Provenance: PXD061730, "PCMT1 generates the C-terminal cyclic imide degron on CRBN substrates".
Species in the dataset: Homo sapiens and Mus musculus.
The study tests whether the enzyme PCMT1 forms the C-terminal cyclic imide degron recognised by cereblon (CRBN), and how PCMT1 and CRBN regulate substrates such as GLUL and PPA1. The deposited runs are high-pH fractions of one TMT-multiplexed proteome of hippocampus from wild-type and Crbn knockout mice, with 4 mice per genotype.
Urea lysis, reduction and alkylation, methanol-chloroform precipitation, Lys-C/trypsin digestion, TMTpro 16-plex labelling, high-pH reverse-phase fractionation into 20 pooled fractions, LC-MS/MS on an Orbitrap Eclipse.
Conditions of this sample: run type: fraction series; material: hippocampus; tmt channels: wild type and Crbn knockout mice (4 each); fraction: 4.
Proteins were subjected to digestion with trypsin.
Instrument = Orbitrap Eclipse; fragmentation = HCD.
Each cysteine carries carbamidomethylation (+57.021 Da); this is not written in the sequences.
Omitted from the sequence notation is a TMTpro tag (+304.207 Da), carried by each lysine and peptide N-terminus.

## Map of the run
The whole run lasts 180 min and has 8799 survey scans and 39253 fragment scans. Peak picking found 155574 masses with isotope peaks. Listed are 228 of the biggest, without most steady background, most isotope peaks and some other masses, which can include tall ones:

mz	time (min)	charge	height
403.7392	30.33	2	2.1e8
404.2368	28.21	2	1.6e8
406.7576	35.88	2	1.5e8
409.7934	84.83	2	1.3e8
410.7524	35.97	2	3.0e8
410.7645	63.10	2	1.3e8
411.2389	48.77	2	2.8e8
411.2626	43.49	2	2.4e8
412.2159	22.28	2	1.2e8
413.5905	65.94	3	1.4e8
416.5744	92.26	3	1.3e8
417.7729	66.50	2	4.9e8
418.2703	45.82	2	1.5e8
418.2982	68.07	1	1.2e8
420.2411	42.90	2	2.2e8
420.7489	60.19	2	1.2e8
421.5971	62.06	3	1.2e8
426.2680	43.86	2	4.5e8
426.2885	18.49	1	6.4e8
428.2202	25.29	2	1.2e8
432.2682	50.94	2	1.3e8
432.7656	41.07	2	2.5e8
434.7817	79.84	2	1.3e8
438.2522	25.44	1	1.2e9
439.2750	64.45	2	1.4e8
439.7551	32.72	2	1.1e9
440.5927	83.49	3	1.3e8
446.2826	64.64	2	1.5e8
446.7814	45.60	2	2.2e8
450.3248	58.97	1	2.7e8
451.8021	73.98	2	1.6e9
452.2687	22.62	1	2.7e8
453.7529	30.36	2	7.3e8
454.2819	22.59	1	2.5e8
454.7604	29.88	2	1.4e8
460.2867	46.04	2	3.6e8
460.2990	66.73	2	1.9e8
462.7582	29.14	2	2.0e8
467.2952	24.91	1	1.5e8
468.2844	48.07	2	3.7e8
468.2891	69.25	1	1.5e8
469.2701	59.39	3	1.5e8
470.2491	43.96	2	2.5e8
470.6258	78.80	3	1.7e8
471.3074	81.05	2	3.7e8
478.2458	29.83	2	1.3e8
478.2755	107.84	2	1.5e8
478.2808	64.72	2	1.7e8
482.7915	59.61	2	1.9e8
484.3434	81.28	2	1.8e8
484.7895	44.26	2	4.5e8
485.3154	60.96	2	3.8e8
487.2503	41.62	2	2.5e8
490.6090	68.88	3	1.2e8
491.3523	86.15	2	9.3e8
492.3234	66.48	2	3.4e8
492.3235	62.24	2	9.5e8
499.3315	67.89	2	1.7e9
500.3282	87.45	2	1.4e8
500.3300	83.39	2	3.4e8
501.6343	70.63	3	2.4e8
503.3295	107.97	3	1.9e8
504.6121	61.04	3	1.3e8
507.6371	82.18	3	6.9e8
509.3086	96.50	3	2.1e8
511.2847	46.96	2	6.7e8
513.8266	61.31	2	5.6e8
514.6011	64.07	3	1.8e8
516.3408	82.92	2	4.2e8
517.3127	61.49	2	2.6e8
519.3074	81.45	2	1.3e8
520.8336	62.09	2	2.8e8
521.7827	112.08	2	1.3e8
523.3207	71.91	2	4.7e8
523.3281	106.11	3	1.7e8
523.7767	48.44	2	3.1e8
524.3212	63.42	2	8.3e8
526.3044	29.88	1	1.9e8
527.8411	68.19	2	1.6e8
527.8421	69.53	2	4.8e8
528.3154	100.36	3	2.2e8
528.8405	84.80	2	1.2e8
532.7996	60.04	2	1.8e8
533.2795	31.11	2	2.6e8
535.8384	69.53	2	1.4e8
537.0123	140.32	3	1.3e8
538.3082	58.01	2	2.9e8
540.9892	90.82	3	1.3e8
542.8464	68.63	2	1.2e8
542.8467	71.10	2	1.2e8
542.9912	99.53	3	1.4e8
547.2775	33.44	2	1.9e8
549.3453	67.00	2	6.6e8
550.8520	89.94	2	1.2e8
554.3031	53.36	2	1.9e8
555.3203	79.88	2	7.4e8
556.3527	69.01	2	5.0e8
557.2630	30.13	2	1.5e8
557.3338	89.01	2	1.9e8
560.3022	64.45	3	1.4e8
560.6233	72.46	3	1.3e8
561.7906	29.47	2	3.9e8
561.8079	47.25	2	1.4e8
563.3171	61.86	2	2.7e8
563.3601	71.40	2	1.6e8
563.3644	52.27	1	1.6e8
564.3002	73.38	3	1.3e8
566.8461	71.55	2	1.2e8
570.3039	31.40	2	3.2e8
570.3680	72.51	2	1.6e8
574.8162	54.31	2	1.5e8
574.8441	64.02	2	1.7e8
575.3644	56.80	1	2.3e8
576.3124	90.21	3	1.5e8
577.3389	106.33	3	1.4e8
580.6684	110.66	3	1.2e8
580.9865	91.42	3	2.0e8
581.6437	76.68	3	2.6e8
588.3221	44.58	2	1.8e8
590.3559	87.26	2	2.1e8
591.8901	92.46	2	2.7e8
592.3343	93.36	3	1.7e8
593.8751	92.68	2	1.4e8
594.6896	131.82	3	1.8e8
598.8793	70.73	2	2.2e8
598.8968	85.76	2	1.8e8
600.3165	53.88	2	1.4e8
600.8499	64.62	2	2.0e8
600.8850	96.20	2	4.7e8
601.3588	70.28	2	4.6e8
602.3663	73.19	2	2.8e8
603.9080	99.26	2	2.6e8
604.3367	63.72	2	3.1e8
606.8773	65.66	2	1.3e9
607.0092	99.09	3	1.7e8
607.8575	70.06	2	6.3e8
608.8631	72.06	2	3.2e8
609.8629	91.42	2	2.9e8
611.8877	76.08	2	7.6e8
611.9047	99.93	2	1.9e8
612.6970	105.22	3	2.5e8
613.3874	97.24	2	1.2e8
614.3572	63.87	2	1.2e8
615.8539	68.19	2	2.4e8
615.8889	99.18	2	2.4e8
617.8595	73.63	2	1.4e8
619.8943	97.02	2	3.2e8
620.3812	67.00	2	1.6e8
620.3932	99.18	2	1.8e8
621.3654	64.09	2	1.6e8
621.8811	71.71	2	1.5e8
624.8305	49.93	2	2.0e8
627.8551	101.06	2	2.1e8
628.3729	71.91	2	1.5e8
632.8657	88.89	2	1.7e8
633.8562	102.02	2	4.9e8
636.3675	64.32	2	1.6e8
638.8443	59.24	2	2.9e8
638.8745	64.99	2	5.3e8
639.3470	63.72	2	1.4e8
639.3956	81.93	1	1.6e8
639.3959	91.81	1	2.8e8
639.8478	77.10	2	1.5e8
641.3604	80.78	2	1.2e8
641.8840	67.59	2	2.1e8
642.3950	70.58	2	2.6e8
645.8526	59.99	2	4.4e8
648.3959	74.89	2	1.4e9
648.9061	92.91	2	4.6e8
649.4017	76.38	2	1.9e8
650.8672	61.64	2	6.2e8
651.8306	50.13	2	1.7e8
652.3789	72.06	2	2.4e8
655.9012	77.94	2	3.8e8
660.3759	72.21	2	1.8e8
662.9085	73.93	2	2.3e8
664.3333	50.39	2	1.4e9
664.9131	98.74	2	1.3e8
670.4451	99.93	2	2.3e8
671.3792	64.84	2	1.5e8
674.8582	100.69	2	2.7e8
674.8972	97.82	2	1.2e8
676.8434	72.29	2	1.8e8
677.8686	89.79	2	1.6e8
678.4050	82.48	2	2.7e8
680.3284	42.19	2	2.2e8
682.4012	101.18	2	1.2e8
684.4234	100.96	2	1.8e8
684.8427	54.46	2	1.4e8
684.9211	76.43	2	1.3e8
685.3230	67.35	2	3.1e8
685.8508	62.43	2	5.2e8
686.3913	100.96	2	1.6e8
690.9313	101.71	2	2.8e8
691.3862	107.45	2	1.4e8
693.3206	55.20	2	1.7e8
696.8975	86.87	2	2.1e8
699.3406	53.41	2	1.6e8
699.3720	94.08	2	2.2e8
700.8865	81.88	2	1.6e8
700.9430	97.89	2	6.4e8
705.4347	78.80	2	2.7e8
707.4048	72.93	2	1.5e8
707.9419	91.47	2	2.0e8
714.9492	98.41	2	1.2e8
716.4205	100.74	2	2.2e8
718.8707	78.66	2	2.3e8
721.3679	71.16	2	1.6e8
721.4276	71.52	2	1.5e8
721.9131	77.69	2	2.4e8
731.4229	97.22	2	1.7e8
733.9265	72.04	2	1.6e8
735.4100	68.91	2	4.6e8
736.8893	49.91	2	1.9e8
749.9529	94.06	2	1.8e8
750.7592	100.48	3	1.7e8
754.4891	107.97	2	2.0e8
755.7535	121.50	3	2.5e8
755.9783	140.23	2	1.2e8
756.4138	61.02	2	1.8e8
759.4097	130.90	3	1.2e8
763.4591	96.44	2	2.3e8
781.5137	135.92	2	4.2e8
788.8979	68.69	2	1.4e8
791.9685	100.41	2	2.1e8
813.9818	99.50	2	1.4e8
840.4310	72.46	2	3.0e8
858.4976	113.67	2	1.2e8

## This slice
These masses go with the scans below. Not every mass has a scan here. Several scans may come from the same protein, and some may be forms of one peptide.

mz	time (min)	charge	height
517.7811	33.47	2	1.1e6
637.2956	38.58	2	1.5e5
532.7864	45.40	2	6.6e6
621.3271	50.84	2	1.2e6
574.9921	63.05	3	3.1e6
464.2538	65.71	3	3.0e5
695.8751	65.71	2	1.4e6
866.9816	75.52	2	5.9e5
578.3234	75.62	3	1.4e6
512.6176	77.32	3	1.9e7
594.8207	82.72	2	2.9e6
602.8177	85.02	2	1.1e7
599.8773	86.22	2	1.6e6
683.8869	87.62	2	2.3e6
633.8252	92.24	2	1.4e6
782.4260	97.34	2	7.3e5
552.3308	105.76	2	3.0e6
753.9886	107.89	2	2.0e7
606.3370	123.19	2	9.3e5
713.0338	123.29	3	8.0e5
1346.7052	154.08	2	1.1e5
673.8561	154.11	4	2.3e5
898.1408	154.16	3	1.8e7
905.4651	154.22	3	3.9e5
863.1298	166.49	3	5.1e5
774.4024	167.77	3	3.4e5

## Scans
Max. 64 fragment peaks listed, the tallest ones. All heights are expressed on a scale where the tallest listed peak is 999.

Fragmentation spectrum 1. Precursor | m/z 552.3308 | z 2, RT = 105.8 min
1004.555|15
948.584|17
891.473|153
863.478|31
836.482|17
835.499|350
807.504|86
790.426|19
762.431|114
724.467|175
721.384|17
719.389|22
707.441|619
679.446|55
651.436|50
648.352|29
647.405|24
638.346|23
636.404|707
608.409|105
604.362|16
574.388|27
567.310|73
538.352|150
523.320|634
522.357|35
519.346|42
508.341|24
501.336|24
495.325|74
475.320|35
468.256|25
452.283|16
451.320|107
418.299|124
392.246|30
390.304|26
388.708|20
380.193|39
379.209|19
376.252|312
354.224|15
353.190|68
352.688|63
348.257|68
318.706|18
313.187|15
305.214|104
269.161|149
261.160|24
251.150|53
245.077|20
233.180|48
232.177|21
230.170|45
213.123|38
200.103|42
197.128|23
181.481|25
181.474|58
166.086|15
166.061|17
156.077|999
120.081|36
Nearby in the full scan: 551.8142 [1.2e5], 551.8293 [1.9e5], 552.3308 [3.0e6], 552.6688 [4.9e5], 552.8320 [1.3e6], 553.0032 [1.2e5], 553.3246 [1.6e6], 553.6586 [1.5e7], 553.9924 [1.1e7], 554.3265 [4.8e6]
Matched peaks:
m/z 156.077: y1
m/z 636.404: b3
m/z 523.320: b2
m/z 707.441: b4
m/z 835.499: b5
m/z 376.252: b1
m/z 269.161: y2
m/z 608.409: a3
m/z 305.214: intact tag
m/z 807.504: a5
m/z 495.325: a2
m/z 348.257: a1
m/z 679.446: a4
m/z 251.150: y2-H2O
m/z 200.103: int. AQ
m/z 380.193: y3-NH3
m/z 120.081: imm(F)
m/z 468.256: y4
m/z 261.160: int. FL
m/z 379.209: y3-H2O
m/z 948.584: b6
m/z 313.187: int. LAQ
Leading candidate: AFLAQIH
How sure: 0.99
Competing matches: none close

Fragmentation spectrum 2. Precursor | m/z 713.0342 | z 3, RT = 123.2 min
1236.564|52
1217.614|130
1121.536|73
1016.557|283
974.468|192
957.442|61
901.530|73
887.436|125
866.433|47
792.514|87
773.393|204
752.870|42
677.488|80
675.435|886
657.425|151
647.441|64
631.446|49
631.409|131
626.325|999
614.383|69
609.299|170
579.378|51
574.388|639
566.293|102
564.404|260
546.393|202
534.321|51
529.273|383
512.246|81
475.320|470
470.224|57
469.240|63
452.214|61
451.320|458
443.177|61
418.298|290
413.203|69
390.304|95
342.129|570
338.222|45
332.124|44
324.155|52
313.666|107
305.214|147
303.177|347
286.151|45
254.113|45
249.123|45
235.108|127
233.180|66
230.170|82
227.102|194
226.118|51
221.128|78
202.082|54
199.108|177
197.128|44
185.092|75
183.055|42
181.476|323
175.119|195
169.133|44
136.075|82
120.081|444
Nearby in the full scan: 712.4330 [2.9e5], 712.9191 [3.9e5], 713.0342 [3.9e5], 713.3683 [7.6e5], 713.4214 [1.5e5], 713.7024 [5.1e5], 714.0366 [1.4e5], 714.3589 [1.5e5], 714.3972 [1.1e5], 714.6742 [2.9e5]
Matched peaks:
m/z 626.325: y5
m/z 675.435: b4
m/z 574.388: b3
m/z 342.129: int. PED
m/z 475.320: b2
m/z 120.081: imm(F)
m/z 529.273: y4
m/z 303.177: y2
m/z 418.298: b1
m/z 1016.557: b7
m/z 773.393: y6
m/z 546.393: a3
m/z 175.119: y1
m/z 227.102: int. PE
m/z 974.468: y8
m/z 199.108: int. TP
m/z 609.299: y5-NH3
m/z 657.425: b4-H2O
m/z 305.214: intact tag
m/z 235.108: int. FS
m/z 887.436: y7
m/z 313.666: y5(2+)
m/z 390.304: a1
m/z 512.246: y4-NH3
m/z 901.530: b6
m/z 1121.536: y9
m/z 647.441: a4
m/z 452.214: int. PPEQ
m/z 957.442: y8-NH3
m/z 443.177: int. TPED
m/z 202.082: int. SN
m/z 1236.564: y10
m/z 324.155: int. PPE
m/z 286.151: y2-NH3
Leading candidate: LGVTPEDFSNFPPEQR
How sure: 0.99
Competing matches: none close

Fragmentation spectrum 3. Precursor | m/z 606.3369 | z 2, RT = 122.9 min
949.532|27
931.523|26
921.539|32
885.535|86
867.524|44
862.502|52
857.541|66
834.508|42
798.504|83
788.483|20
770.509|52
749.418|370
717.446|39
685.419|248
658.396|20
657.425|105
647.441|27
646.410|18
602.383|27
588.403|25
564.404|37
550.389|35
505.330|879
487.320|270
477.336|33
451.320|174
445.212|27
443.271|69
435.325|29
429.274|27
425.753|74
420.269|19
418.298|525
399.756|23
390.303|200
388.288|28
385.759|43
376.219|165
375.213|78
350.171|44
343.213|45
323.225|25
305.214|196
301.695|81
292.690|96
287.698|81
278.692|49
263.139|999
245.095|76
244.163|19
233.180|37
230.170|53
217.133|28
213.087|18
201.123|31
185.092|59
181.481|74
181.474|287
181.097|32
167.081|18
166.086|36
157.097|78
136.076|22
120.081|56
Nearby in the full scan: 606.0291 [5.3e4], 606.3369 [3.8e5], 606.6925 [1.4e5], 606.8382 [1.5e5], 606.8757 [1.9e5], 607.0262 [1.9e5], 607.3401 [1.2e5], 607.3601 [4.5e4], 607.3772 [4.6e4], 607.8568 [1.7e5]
Matched peaks:
m/z 263.139: y2
m/z 505.330: b2
m/z 418.298: b1
m/z 749.418: b4
m/z 487.320: b2-H2O
m/z 685.419: b4-CH4SO
m/z 390.303: a1
m/z 305.214: intact tag
m/z 885.535: b6-CH4SO
m/z 798.504: b5-CH4SO
m/z 157.097: int. SP-CO
m/z 245.095: int. PM[Oxidation]
m/z 185.092: int. SP
m/z 120.081: imm(F)
m/z 862.502: b5
m/z 350.171: y3
m/z 834.508: a5
m/z 166.086: y1
m/z 477.336: a2
m/z 921.539: a6
m/z 201.123: int. LS
m/z 602.383: b3
m/z 949.532: b6
m/z 445.212: int. SPM[Oxidation]L
m/z 931.523: b6-H2O
m/z 167.081: int. SP-H2O
Leading candidate: ISPM[Oxidation]LSPF
How sure: 0.99
Competing matches: none close

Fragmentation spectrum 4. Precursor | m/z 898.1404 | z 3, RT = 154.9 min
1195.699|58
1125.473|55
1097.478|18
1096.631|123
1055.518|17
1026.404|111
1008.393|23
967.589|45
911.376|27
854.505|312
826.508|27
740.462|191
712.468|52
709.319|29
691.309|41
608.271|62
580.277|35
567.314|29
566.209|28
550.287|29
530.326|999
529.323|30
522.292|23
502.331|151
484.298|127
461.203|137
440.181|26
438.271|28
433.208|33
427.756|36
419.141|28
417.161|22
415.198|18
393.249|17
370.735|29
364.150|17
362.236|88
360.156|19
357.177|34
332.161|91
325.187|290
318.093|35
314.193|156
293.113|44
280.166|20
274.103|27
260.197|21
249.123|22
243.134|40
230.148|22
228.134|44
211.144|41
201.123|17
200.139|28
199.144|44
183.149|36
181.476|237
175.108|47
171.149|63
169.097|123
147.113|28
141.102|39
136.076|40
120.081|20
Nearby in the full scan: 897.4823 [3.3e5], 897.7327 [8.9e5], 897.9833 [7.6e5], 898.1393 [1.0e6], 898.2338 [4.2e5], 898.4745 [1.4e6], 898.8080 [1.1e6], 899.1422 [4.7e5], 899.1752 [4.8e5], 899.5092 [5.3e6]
Matched peaks:
m/z 530.326: b3
m/z 854.505: b6
m/z 325.187: int. PLN
m/z 740.462: b5
m/z 502.331: a3
m/z 461.203: int. PAYE
m/z 169.097: int. PA
m/z 1096.631: b8
m/z 332.161: int. PAY
m/z 362.236: b1
m/z 171.149: int. VV-CO
m/z 608.271: int. PAYEF
m/z 1195.699: b9
m/z 712.468: a5
m/z 175.108: y2
m/z 967.589: b7
m/z 228.134: int. LN
m/z 293.113: int. YE
m/z 199.144: int. VV
m/z 211.144: int. PL
m/z 136.076: imm(Y)
m/z 243.134: int. LE
m/z 141.102: int. PA-CO
m/z 183.149: int. PL-CO
m/z 318.093: int. SDD
m/z 357.177: int. NLE
m/z 709.319: int. PAYEFT
m/z 567.314: int. PLNLE
m/z 419.141: int. TSDD
m/z 200.139: int. LN-CO
m/z 438.271: int. PLNL
m/z 826.508: a6
m/z 440.181: int. YEF
m/z 417.161: int. SDDV
m/z 249.123: int. FT
m/z 120.081: imm(F)
m/z 364.150: int. AYE
Leading candidate: GPAPLNLEVPAYEFTSDDVVVVG
How sure: 0.90
Competing matches: none close

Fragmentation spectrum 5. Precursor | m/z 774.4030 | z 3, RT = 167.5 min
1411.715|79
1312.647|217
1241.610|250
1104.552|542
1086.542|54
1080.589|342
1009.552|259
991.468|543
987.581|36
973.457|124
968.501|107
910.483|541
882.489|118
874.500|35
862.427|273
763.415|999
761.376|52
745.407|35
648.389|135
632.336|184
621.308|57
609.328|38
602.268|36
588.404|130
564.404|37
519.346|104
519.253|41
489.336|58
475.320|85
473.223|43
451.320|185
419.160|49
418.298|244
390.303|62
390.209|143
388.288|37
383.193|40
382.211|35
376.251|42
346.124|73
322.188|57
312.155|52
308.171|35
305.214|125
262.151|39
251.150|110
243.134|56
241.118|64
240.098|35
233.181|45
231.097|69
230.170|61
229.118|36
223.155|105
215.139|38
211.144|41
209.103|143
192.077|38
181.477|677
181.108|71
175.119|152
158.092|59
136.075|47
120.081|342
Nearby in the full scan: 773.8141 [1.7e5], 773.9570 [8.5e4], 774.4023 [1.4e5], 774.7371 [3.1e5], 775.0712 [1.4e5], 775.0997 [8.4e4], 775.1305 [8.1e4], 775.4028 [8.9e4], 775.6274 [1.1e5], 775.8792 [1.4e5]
Matched peaks:
m/z 763.415: b4
m/z 991.468: y8
m/z 1104.552: y9
m/z 910.483: b5
m/z 120.081: imm(F)
m/z 1080.589: b7
m/z 862.427: y7
m/z 1009.552: b6
m/z 1241.610: y10
m/z 418.298: b1
m/z 1312.647: y11
m/z 632.336: y5
m/z 175.119: y1
m/z 390.209: y3
m/z 209.103: int. AH
m/z 648.389: b3
m/z 305.214: intact tag
m/z 973.457: y8-H2O
m/z 882.489: a5
m/z 251.150: int. HL
m/z 223.155: int. HL-CO
m/z 519.346: b2
m/z 1411.715: y12
m/z 346.124: int. TED
m/z 181.108: int. AH-CO
m/z 231.097: int. TE
m/z 390.303: a1
m/z 158.092: y1-NH3
m/z 322.188: int. AHL
m/z 621.308: y10(2+)
m/z 243.134: int. LE
m/z 1086.542: y9-H2O
m/z 761.376: y6
m/z 473.223: int. LETE
m/z 519.253: y4
m/z 262.151: y2
m/z 215.139: int. LE-CO
m/z 609.328: b8(2+)
m/z 308.171: int. VAH
m/z 745.407: b4-H2O
Leading candidate: LTEDFVAHLETELEQSR
How sure: 0.99
Competing matches: none close

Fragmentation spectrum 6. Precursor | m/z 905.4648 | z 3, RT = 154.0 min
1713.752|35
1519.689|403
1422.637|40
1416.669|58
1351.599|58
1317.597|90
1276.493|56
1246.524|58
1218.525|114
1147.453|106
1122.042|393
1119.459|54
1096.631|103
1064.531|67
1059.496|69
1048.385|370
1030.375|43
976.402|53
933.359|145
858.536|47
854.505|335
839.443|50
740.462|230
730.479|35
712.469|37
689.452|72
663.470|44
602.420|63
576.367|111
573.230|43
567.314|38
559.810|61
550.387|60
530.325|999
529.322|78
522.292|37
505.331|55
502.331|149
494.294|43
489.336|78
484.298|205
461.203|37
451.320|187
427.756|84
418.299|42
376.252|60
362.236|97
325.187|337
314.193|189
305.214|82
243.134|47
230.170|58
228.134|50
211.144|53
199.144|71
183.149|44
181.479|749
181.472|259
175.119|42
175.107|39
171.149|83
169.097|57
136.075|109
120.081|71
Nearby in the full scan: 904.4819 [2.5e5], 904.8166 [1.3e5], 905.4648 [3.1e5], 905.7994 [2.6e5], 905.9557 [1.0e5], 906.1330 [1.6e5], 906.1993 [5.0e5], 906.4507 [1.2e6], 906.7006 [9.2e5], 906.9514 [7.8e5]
Matched peaks: no ion series assigned
Leading candidate: unassigned

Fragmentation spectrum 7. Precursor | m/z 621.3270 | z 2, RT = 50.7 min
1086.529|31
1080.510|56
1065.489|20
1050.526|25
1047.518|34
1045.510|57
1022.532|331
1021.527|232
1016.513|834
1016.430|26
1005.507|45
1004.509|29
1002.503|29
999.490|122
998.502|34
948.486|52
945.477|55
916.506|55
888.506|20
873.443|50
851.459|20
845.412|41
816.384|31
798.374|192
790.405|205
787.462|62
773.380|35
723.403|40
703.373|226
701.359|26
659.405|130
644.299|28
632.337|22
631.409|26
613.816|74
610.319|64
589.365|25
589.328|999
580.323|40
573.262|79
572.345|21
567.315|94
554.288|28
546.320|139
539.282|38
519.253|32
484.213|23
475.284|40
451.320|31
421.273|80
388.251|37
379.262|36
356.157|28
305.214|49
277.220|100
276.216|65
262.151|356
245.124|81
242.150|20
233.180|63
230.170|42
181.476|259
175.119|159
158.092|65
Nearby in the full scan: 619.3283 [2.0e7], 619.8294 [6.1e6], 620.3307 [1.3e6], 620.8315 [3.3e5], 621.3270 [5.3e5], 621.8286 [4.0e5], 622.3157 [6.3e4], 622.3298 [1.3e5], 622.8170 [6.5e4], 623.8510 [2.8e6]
Matched peaks:
m/z 589.328: p-CH4SO(2+)
m/z 262.151: y2
m/z 703.373: y6
m/z 790.405: y7
m/z 175.119: y1
m/z 546.320: b3-CH4SO
m/z 659.405: b4-CH4SO
m/z 245.124: y2-NH3
m/z 158.092: y1-NH3
m/z 610.319: b3
m/z 787.462: b5-CH4SO
m/z 916.506: b6-CH4SO
m/z 305.214: intact tag
m/z 475.284: b2-CH4SO
m/z 723.403: b4
m/z 539.282: b2
m/z 773.380: y7-NH3
m/z 519.253: y4
m/z 632.337: y5
m/z 851.459: b5
Leading candidate: M[Oxidation]SALQESR
How sure: 0.99
Competing matches: none close

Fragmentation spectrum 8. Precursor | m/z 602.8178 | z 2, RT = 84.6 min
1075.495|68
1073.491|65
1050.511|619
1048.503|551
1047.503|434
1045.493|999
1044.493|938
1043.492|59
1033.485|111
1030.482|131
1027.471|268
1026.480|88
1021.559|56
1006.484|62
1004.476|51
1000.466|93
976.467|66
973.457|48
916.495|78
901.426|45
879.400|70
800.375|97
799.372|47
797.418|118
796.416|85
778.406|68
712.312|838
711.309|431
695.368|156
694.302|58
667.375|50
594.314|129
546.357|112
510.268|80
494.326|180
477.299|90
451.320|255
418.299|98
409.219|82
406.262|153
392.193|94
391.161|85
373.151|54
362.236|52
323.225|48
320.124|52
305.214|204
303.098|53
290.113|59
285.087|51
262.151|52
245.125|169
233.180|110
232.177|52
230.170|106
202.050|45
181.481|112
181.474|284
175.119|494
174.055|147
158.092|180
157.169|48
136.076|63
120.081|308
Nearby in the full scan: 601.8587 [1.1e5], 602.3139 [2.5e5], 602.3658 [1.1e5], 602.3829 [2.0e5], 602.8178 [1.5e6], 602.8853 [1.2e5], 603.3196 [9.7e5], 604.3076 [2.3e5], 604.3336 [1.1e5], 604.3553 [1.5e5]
Matched peaks:
m/z 175.119: y1
m/z 711.309: y5-NH3
m/z 120.081: imm(F)
m/z 305.214: intact tag
m/z 158.092: y1-NH3
m/z 245.125: y2-NH3
m/z 695.368: b3
m/z 406.262: b1
m/z 392.193: y3-NH3
m/z 477.299: b2
m/z 391.161: int. AW[Dioxidation]T
m/z 796.416: b4
m/z 409.219: y3
m/z 510.268: y4
m/z 778.406: b4-H2O
m/z 373.151: int. AW[Dioxidation]T-H2O
m/z 262.151: y2
m/z 667.375: a3
m/z 799.372: y6
Leading candidate: TAW[Dioxidation]TFSR
How sure: 0.90
Competing matches: none close

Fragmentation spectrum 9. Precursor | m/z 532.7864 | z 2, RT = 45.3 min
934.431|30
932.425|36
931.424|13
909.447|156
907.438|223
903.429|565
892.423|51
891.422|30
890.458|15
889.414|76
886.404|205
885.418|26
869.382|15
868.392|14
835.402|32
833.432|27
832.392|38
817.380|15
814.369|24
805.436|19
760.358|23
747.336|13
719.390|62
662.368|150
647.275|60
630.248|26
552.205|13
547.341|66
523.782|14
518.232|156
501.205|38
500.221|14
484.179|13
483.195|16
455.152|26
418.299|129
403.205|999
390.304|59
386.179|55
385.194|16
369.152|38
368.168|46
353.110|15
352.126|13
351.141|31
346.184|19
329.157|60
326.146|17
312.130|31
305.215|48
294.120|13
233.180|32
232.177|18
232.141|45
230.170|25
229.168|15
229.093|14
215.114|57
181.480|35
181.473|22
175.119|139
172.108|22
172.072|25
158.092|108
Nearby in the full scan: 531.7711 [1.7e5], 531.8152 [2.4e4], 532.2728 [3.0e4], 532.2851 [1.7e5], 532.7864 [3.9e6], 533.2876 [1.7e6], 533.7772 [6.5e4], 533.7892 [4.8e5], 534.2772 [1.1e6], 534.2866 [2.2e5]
Matched peaks:
m/z 403.205: y4
m/z 518.232: y5
m/z 662.368: b3
m/z 175.119: y1
m/z 418.299: b1
m/z 158.092: y1-NH3
m/z 547.341: b2
m/z 719.390: b4
m/z 647.275: y6
m/z 329.157: y3-NH3
m/z 390.304: a1
m/z 215.114: y2-NH3
m/z 386.179: y4-NH3
m/z 305.215: intact tag
m/z 232.141: y2
m/z 501.205: y5-NH3
m/z 833.432: b5
m/z 630.248: y6-NH3
m/z 172.072: int. GN
m/z 805.436: a5
m/z 346.184: y3
m/z 385.194: y4-H2O
m/z 890.458: b6
m/z 500.221: y5-H2O
m/z 229.093: int. GNG
m/z 523.782: p-H2O(2+)
Leading candidate: IEDGNGR
How sure: 0.99
Competing matches: none close

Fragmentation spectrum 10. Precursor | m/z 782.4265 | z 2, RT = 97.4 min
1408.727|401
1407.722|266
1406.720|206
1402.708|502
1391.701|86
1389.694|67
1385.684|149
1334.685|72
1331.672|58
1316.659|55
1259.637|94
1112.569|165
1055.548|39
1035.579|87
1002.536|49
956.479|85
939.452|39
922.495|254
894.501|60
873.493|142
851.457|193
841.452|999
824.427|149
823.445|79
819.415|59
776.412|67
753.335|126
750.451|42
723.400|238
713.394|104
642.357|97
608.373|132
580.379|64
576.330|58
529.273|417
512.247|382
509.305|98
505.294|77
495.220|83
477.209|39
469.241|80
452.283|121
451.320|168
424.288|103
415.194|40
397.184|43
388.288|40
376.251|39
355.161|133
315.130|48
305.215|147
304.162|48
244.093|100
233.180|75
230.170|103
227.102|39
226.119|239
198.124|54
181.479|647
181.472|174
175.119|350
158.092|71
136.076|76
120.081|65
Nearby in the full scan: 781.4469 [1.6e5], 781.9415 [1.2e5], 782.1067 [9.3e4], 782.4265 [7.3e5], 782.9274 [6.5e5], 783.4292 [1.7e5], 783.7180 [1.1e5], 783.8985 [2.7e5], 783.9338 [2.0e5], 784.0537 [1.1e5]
Matched peaks:
m/z 841.452: y7
m/z 529.273: y4
m/z 512.247: y4-NH3
m/z 175.119: y1
m/z 922.495: b6
m/z 226.119: int. PQ
m/z 723.400: b4
m/z 851.457: b5
m/z 1112.569: y10
m/z 824.427: y7-NH3
m/z 305.215: intact tag
m/z 355.161: int. PQE
m/z 608.373: b3
m/z 452.283: b1
m/z 713.394: y6
m/z 424.288: a1
m/z 244.093: int. DQ
m/z 509.305: b2
m/z 642.357: y5
m/z 1035.579: b7
m/z 956.479: y8
m/z 823.445: y7-H2O
m/z 158.092: y1-NH3
m/z 120.081: imm(F)
m/z 580.379: a3
m/z 894.501: a6
m/z 198.124: int. PQ-CO
m/z 304.162: y2
m/z 315.130: int. DQA
m/z 415.194: y3-NH3
m/z 939.452: y8-NH3
m/z 1055.548: y9
Leading candidate: FGVDQALPQER
How sure: 0.99
Competing matches: none close

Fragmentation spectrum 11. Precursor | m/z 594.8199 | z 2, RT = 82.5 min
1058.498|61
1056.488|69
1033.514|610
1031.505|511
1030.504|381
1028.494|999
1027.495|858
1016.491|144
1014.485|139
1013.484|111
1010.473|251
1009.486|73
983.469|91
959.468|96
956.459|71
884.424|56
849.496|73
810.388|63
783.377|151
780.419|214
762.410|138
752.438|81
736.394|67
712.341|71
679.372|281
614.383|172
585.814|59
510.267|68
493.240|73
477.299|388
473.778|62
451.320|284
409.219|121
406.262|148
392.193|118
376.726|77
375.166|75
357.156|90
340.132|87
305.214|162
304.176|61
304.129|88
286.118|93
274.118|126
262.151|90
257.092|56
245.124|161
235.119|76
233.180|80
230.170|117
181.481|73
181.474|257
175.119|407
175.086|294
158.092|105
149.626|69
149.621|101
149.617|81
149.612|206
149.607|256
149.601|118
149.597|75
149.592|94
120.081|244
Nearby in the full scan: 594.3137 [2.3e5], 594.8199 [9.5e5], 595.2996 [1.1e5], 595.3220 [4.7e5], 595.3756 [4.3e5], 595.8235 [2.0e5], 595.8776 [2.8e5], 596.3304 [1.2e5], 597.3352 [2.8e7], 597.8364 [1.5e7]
Against scan 8, the neutral mass is about 16.00 Da lighter. The peaks in common include scan 8's b1, b2, y1, y2, y3 and y4. Shifted by that mass: scan 8's b3 to 679.372, b4 to 780.419, y6 to 783.377.
Matched peaks:
m/z 175.119: y1
m/z 477.299: b2
m/z 679.372: b3
m/z 120.081: imm(F)
m/z 780.419: b4
m/z 305.214: intact tag
m/z 245.124: y2-NH3
m/z 783.377: y6
m/z 406.262: b1
m/z 762.410: b4-H2O
m/z 409.219: y3
m/z 392.193: y6(2+)
m/z 158.092: y1-NH3
m/z 262.151: y2
m/z 357.156: int. AW[Oxidation]T-H2O
m/z 375.166: int. AW[Oxidation]T
m/z 493.240: y4-NH3
m/z 712.341: y5
m/z 510.267: y4
m/z 585.814: p-H2O(2+)
Leading candidate: TAW[Oxidation]TFSR
How sure: 0.90
Competing matches: none close

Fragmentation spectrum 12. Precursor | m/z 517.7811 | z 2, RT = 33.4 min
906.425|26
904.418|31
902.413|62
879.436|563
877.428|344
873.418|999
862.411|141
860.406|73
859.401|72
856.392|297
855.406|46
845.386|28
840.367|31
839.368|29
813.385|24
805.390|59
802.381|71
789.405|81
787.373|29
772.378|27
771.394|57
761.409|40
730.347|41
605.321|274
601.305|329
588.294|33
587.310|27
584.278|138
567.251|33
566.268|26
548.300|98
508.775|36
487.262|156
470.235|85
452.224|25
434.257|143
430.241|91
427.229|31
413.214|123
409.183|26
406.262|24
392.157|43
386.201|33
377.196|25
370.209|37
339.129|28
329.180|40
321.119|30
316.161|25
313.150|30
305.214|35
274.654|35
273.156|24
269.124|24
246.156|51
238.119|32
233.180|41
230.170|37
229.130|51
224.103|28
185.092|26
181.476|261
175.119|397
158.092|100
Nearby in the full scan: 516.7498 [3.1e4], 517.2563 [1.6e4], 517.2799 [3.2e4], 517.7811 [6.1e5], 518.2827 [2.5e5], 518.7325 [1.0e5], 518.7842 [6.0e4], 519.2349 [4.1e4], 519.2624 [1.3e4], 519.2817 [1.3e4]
Matched peaks:
m/z 175.119: y1
m/z 601.305: y6
m/z 605.321: b3
m/z 487.262: y5
m/z 434.257: b1
m/z 584.278: y6-NH3
m/z 413.214: y4-NH3
m/z 158.092: y1-NH3
m/z 548.300: b2
m/z 430.241: y4
m/z 470.235: y5-NH3
m/z 789.405: b5
m/z 771.394: b5-H2O
m/z 246.156: y2
m/z 229.130: y2-NH3
m/z 761.409: a5
m/z 508.775: p-H2O(2+)
m/z 305.214: intact tag
m/z 588.294: b3-NH3
m/z 313.150: int. GPSA
m/z 772.378: b5-NH3
m/z 587.310: b3-H2O
m/z 316.161: y3-NH3
m/z 406.262: a1
m/z 269.124: int. NGP
Leading candidate: ENGPSAR
How sure: 0.99
Competing matches: none close

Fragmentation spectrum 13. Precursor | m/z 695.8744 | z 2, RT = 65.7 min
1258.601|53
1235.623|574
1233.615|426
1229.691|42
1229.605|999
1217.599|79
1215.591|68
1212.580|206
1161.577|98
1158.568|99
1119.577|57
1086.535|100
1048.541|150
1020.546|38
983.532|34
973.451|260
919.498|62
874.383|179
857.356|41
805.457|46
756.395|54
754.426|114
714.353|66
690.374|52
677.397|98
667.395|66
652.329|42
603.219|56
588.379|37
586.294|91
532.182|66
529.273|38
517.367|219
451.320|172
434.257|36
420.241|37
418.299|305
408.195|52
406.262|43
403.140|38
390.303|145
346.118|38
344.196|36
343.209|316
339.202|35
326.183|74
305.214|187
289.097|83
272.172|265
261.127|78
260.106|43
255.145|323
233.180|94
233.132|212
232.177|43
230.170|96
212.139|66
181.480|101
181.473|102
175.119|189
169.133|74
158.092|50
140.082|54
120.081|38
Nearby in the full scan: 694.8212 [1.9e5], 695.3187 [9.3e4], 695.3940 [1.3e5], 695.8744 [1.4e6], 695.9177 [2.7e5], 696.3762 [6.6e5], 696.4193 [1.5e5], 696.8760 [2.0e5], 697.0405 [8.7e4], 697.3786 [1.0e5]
Matched peaks:
m/z 255.145: y2-NH3
m/z 343.209: y3
m/z 418.299: b1
m/z 272.172: y2
m/z 973.451: y9
m/z 517.367: b2
m/z 175.119: y1
m/z 305.214: intact tag
m/z 874.383: y8
m/z 1048.541: b7
m/z 390.303: a1
m/z 677.397: b3
m/z 586.294: y6
m/z 326.183: y3-NH3
m/z 714.353: y7
m/z 919.498: b6
m/z 1119.577: b8
m/z 158.092: y1-NH3
m/z 805.457: b4
m/z 857.356: y8-NH3
m/z 346.118: int. CQG
m/z 403.140: int. CQGG
m/z 1020.546: a7
m/z 529.273: y5
Leading candidate: LVCQGGEAPR
How sure: 0.99
Competing matches: none close

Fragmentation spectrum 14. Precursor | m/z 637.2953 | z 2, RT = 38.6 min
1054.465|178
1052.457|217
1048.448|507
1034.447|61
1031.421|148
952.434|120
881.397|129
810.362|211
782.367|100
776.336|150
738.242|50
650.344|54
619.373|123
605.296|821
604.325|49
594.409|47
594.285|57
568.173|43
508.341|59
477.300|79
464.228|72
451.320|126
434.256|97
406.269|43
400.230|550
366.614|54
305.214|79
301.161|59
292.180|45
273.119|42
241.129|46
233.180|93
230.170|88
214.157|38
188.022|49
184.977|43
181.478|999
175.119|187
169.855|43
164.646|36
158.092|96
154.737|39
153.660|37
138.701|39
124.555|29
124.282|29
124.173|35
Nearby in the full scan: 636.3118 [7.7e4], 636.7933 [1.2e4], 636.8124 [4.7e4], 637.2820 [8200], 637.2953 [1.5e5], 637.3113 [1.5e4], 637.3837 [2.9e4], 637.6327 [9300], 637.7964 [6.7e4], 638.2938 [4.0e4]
Matched peaks:
m/z 605.296: p-CH4SO(2+)
m/z 400.230: y4-CH4SO
m/z 810.362: b4
m/z 175.119: y1
m/z 776.336: y7-CH4SO
m/z 881.397: b5
m/z 952.434: b6
m/z 782.367: a4
m/z 434.256: b1
m/z 158.092: y1-NH3
m/z 305.214: intact tag
m/z 464.228: y4
m/z 594.285: b2
Leading candidate: ECTDAAM[Oxidation]R
How sure: 0.99
Competing matches: none close

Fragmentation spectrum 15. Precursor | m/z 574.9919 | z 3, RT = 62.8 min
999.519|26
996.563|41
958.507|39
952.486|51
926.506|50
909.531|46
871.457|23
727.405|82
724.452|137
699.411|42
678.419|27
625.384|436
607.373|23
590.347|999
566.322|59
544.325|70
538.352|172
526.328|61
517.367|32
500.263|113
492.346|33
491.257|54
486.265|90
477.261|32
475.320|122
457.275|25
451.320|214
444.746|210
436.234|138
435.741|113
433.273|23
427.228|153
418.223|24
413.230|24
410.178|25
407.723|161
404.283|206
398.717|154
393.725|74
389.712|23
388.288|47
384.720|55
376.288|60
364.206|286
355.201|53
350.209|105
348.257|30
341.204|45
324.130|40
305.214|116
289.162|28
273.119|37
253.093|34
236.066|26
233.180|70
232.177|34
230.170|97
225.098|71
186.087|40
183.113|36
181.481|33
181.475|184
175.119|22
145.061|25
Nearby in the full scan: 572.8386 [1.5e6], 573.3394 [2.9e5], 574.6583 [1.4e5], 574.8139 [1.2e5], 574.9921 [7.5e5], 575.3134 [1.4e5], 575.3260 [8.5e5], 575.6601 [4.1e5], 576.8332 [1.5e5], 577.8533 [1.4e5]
Matched peaks:
m/z 590.347: b3
m/z 625.384: y3
m/z 364.206: b4(2+)
m/z 451.320: y1
m/z 404.283: b1
m/z 538.352: y2
m/z 407.723: b5(2+)
m/z 398.717: b5-H2O(2+)
m/z 427.228: b6-H2O(2+)
m/z 436.234: b6(2+)
m/z 724.452: y4
m/z 475.320: b2
m/z 305.214: intact tag
m/z 500.263: b7(2+)
m/z 727.405: b4
m/z 225.098: int. HS
m/z 376.288: a1
m/z 491.257: b7-H2O(2+)
m/z 355.201: b4-H2O(2+)
m/z 909.531: y6
m/z 699.411: a4
m/z 996.563: y7
m/z 324.130: int. ADH
m/z 186.087: int. GQ
m/z 273.119: int. SGQ
m/z 253.093: int. DH
m/z 999.519: b7
m/z 410.178: int. HSGQ
m/z 145.061: int. SG
m/z 871.457: b6
m/z 607.373: y3-H2O
Leading candidate: VADHSGQVSSK
How sure: 0.99
Competing matches: none close

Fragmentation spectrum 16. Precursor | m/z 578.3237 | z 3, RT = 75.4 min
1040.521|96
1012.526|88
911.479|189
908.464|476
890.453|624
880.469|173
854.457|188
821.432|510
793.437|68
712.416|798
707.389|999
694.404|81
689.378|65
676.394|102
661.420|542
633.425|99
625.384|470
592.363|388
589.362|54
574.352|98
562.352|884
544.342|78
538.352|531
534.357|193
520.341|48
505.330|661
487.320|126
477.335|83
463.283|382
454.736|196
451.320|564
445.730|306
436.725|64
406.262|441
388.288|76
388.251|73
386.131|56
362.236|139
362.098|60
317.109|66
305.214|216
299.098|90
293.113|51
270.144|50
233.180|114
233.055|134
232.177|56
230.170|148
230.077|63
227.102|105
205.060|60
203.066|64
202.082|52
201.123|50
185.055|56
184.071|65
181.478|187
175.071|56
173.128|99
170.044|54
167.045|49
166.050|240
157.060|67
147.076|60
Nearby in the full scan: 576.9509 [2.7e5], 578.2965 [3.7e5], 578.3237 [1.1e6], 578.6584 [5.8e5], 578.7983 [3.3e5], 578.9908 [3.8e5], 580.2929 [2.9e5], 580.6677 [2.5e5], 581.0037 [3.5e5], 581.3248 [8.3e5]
Matched peaks:
m/z 707.389: b4
m/z 712.416: y4
m/z 505.330: b2
m/z 890.453: b6-H2O
m/z 451.320: y1
m/z 538.352: y2
m/z 821.432: b5
m/z 908.464: b6
m/z 625.384: y3
m/z 406.262: b1
m/z 592.363: b3
m/z 305.214: intact tag
m/z 880.469: a6
m/z 487.320: b2-H2O
m/z 173.128: int. SL-CO
m/z 574.352: b3-H2O
m/z 299.098: int. SDN-H2O
m/z 477.335: a2
m/z 694.404: y4-H2O
m/z 793.437: a5
m/z 157.060: int. SS-H2O
m/z 317.109: int. SDN
m/z 184.071: int. NS-H2O
m/z 689.378: b4-H2O
m/z 203.066: int. SD
m/z 230.077: int. DN
m/z 147.076: int. SS-CO
m/z 175.071: int. SS
m/z 185.055: int. SD-H2O
m/z 202.082: int. NS
m/z 201.123: int. SL
m/z 520.341: y2-H2O
Leading candidate: TVSDNSLSSSK
How sure: 0.99
Competing matches: none close

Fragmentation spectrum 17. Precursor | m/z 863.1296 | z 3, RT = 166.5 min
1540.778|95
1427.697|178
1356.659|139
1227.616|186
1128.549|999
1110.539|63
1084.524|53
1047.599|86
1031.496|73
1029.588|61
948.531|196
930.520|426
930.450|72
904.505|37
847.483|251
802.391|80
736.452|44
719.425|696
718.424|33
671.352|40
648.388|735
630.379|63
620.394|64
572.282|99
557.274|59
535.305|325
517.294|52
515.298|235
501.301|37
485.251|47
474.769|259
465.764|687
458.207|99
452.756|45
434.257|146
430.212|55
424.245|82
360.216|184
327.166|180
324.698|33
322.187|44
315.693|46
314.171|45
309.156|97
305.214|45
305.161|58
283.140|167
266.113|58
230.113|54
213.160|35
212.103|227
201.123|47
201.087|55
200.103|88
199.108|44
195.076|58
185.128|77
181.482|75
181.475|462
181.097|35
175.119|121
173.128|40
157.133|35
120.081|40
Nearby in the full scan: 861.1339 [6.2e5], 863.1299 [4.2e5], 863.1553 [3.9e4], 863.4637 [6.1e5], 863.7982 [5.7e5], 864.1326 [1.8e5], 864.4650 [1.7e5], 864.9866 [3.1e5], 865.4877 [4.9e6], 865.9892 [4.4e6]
Matched peaks:
m/z 1128.549: y9
m/z 648.388: b3
m/z 719.425: b4
m/z 930.520: b6-H2O
m/z 535.305: b2
m/z 847.483: b5
m/z 212.103: int. QT-H2O
m/z 948.531: b6
m/z 1227.616: y10
m/z 327.166: int. PTQ
m/z 1427.697: y12
m/z 434.257: b1
m/z 1356.659: y11
m/z 175.119: y1
m/z 458.207: int. PTQM
m/z 572.282: y4
m/z 309.156: int. PTQ-H2O
m/z 1540.778: y13
m/z 200.103: int. AQ
m/z 1047.599: b7
m/z 802.391: y6
m/z 185.128: int. LA
m/z 1031.496: y8
m/z 930.450: y7
m/z 620.394: a3
m/z 630.379: b3-H2O
m/z 1110.539: y9-H2O
m/z 1029.588: b7-H2O
m/z 557.274: int. PTQMV
m/z 305.161: y2-NH3
m/z 201.087: int. AE
m/z 230.113: int. QT
m/z 517.294: b2-H2O
m/z 485.251: y3
m/z 201.123: int. TV
m/z 314.171: int. LAE
m/z 305.214: intact tag
m/z 199.108: int. PT
m/z 322.187: y2
m/z 120.081: imm(F)
m/z 671.352: y5
m/z 173.128: int. TV-CO
m/z 213.160: int. VL
m/z 157.133: int. LA-CO
m/z 181.097: int. PT-H2O
Leading candidate: ETLAQTVLAEVPTQMVSYFR
How sure: 0.99
Competing matches: none close

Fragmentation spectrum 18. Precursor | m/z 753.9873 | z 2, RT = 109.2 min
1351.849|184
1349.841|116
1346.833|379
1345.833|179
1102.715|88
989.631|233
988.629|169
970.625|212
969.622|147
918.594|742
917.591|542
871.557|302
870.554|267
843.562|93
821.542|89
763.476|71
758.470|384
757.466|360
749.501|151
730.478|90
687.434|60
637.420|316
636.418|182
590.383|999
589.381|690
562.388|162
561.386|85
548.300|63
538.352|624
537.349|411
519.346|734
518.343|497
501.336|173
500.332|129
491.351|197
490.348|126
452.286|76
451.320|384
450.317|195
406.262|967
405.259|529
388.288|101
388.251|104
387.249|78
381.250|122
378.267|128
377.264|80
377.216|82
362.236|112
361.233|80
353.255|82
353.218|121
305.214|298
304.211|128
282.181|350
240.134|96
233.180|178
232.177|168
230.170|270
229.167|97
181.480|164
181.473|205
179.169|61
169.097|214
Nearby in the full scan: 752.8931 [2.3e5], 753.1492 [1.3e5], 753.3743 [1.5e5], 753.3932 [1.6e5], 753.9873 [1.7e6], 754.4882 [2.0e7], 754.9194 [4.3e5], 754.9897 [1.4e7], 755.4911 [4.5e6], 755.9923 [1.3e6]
Matched peaks: no ion series assigned
Leading candidate: unidentified
Seems to contain ions of: TIAPALVSK/2 at m/z 754.49, with y1 451.320, b2 519.346, y2 538.352, b3 590.383, y3 637.420, b4 687.434, b5 758.470, y5 821.542, b6 871.557, y6 918.594, b7 970.625, y7 989.631, y8 1102.715

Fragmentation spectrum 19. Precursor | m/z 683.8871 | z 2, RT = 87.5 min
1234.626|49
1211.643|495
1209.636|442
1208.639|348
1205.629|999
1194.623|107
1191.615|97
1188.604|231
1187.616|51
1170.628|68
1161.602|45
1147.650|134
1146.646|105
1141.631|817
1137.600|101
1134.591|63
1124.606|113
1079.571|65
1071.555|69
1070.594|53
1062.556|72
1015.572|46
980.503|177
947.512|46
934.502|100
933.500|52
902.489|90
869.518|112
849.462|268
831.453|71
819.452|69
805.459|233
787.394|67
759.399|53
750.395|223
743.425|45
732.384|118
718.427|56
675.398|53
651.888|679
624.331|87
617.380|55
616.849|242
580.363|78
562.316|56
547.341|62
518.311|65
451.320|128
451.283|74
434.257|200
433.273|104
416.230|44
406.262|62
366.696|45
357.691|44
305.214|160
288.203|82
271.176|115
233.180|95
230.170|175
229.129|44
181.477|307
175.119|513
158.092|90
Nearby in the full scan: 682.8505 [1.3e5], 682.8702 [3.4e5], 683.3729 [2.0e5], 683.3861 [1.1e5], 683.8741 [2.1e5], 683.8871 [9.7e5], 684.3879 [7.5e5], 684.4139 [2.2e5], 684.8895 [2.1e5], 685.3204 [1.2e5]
Matched peaks:
m/z 175.119: y1
m/z 849.462: b5
m/z 805.459: y7
m/z 750.395: b4
m/z 980.503: b6
m/z 305.214: intact tag
m/z 732.384: b4-H2O
m/z 271.176: y2-NH3
m/z 433.273: b1
m/z 934.502: y8
m/z 158.092: y1-NH3
m/z 288.203: y2
m/z 831.453: b5-H2O
m/z 518.311: y4
m/z 1079.571: b7
m/z 718.427: y6
m/z 562.316: b2
m/z 617.380: y5
Leading candidate: QESTVMVLR
How sure: 0.99
Competing matches: none close

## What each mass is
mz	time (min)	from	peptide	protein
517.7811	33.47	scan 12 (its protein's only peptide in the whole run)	ENGPSAR	Mkln1 (rests on one peptide)
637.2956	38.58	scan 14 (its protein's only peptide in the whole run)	ECTDAAM[Oxidation]R	Ano10 (rests on one peptide)
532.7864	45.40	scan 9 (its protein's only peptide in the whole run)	IEDGNGR	Necap2 (or a close relative) (rests on one peptide)
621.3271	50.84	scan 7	M[Oxidation]SALQESR	Dtna (or a close relative)
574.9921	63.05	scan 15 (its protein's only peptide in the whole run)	VADHSGQVSSK	Commd6 (rests on one peptide)
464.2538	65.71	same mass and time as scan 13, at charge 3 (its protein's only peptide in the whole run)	LVCQGGEAPR	Egln1 (rests on one peptide)
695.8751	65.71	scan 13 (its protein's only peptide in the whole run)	LVCQGGEAPR	Egln1 (rests on one peptide)
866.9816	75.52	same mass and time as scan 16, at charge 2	TVSDNSLSSSK	Fnbp1
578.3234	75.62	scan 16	TVSDNSLSSSK	Fnbp1
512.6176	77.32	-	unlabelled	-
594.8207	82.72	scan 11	TAW[Oxidation]TFSR	Glo1
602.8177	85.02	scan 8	TAW[Dioxidation]TFSR	Glo1
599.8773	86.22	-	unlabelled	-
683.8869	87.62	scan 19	QESTVMVLR	Puf60
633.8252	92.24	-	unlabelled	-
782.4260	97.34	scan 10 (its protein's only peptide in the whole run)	FGVDQALPQER	Dip2c (rests on one peptide)
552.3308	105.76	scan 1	AFLAQIH	Dtna
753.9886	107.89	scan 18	unlabelled	-
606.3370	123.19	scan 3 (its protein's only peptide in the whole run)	ISPM[Oxidation]LSPF	Babam2 (rests on one peptide)
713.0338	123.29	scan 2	LGVTPEDFSNFPPEQR	Fnbp1
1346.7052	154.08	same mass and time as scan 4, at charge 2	GPAPLNLEVPAYEFTSDDVVVVG	Uqcrfs1
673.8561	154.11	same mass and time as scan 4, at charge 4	GPAPLNLEVPAYEFTSDDVVVVG	Uqcrfs1
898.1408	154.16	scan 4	GPAPLNLEVPAYEFTSDDVVVVG	Uqcrfs1
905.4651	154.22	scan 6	unlabelled	-
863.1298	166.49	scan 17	ETLAQTVLAEVPTQMVSYFR	Cpne1
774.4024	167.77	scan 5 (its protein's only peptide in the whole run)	LTEDFVAHLETELEQSR	Evi5l (rests on one peptide)

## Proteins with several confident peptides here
- Scans 1 and 7: 2 peptides of Dystrobrevin alpha (Dtna, Q9D2N4). These scans cover residues 529-536 and 672-678 of its 746 residues. 1 of the peptides could also come from a close relative.
- Scans 2 and 16: 2 peptides of Formin-binding protein 1 (Fnbp1, Q80TY0). These scans cover residues 294-304 and 394-409 of its 616 residues.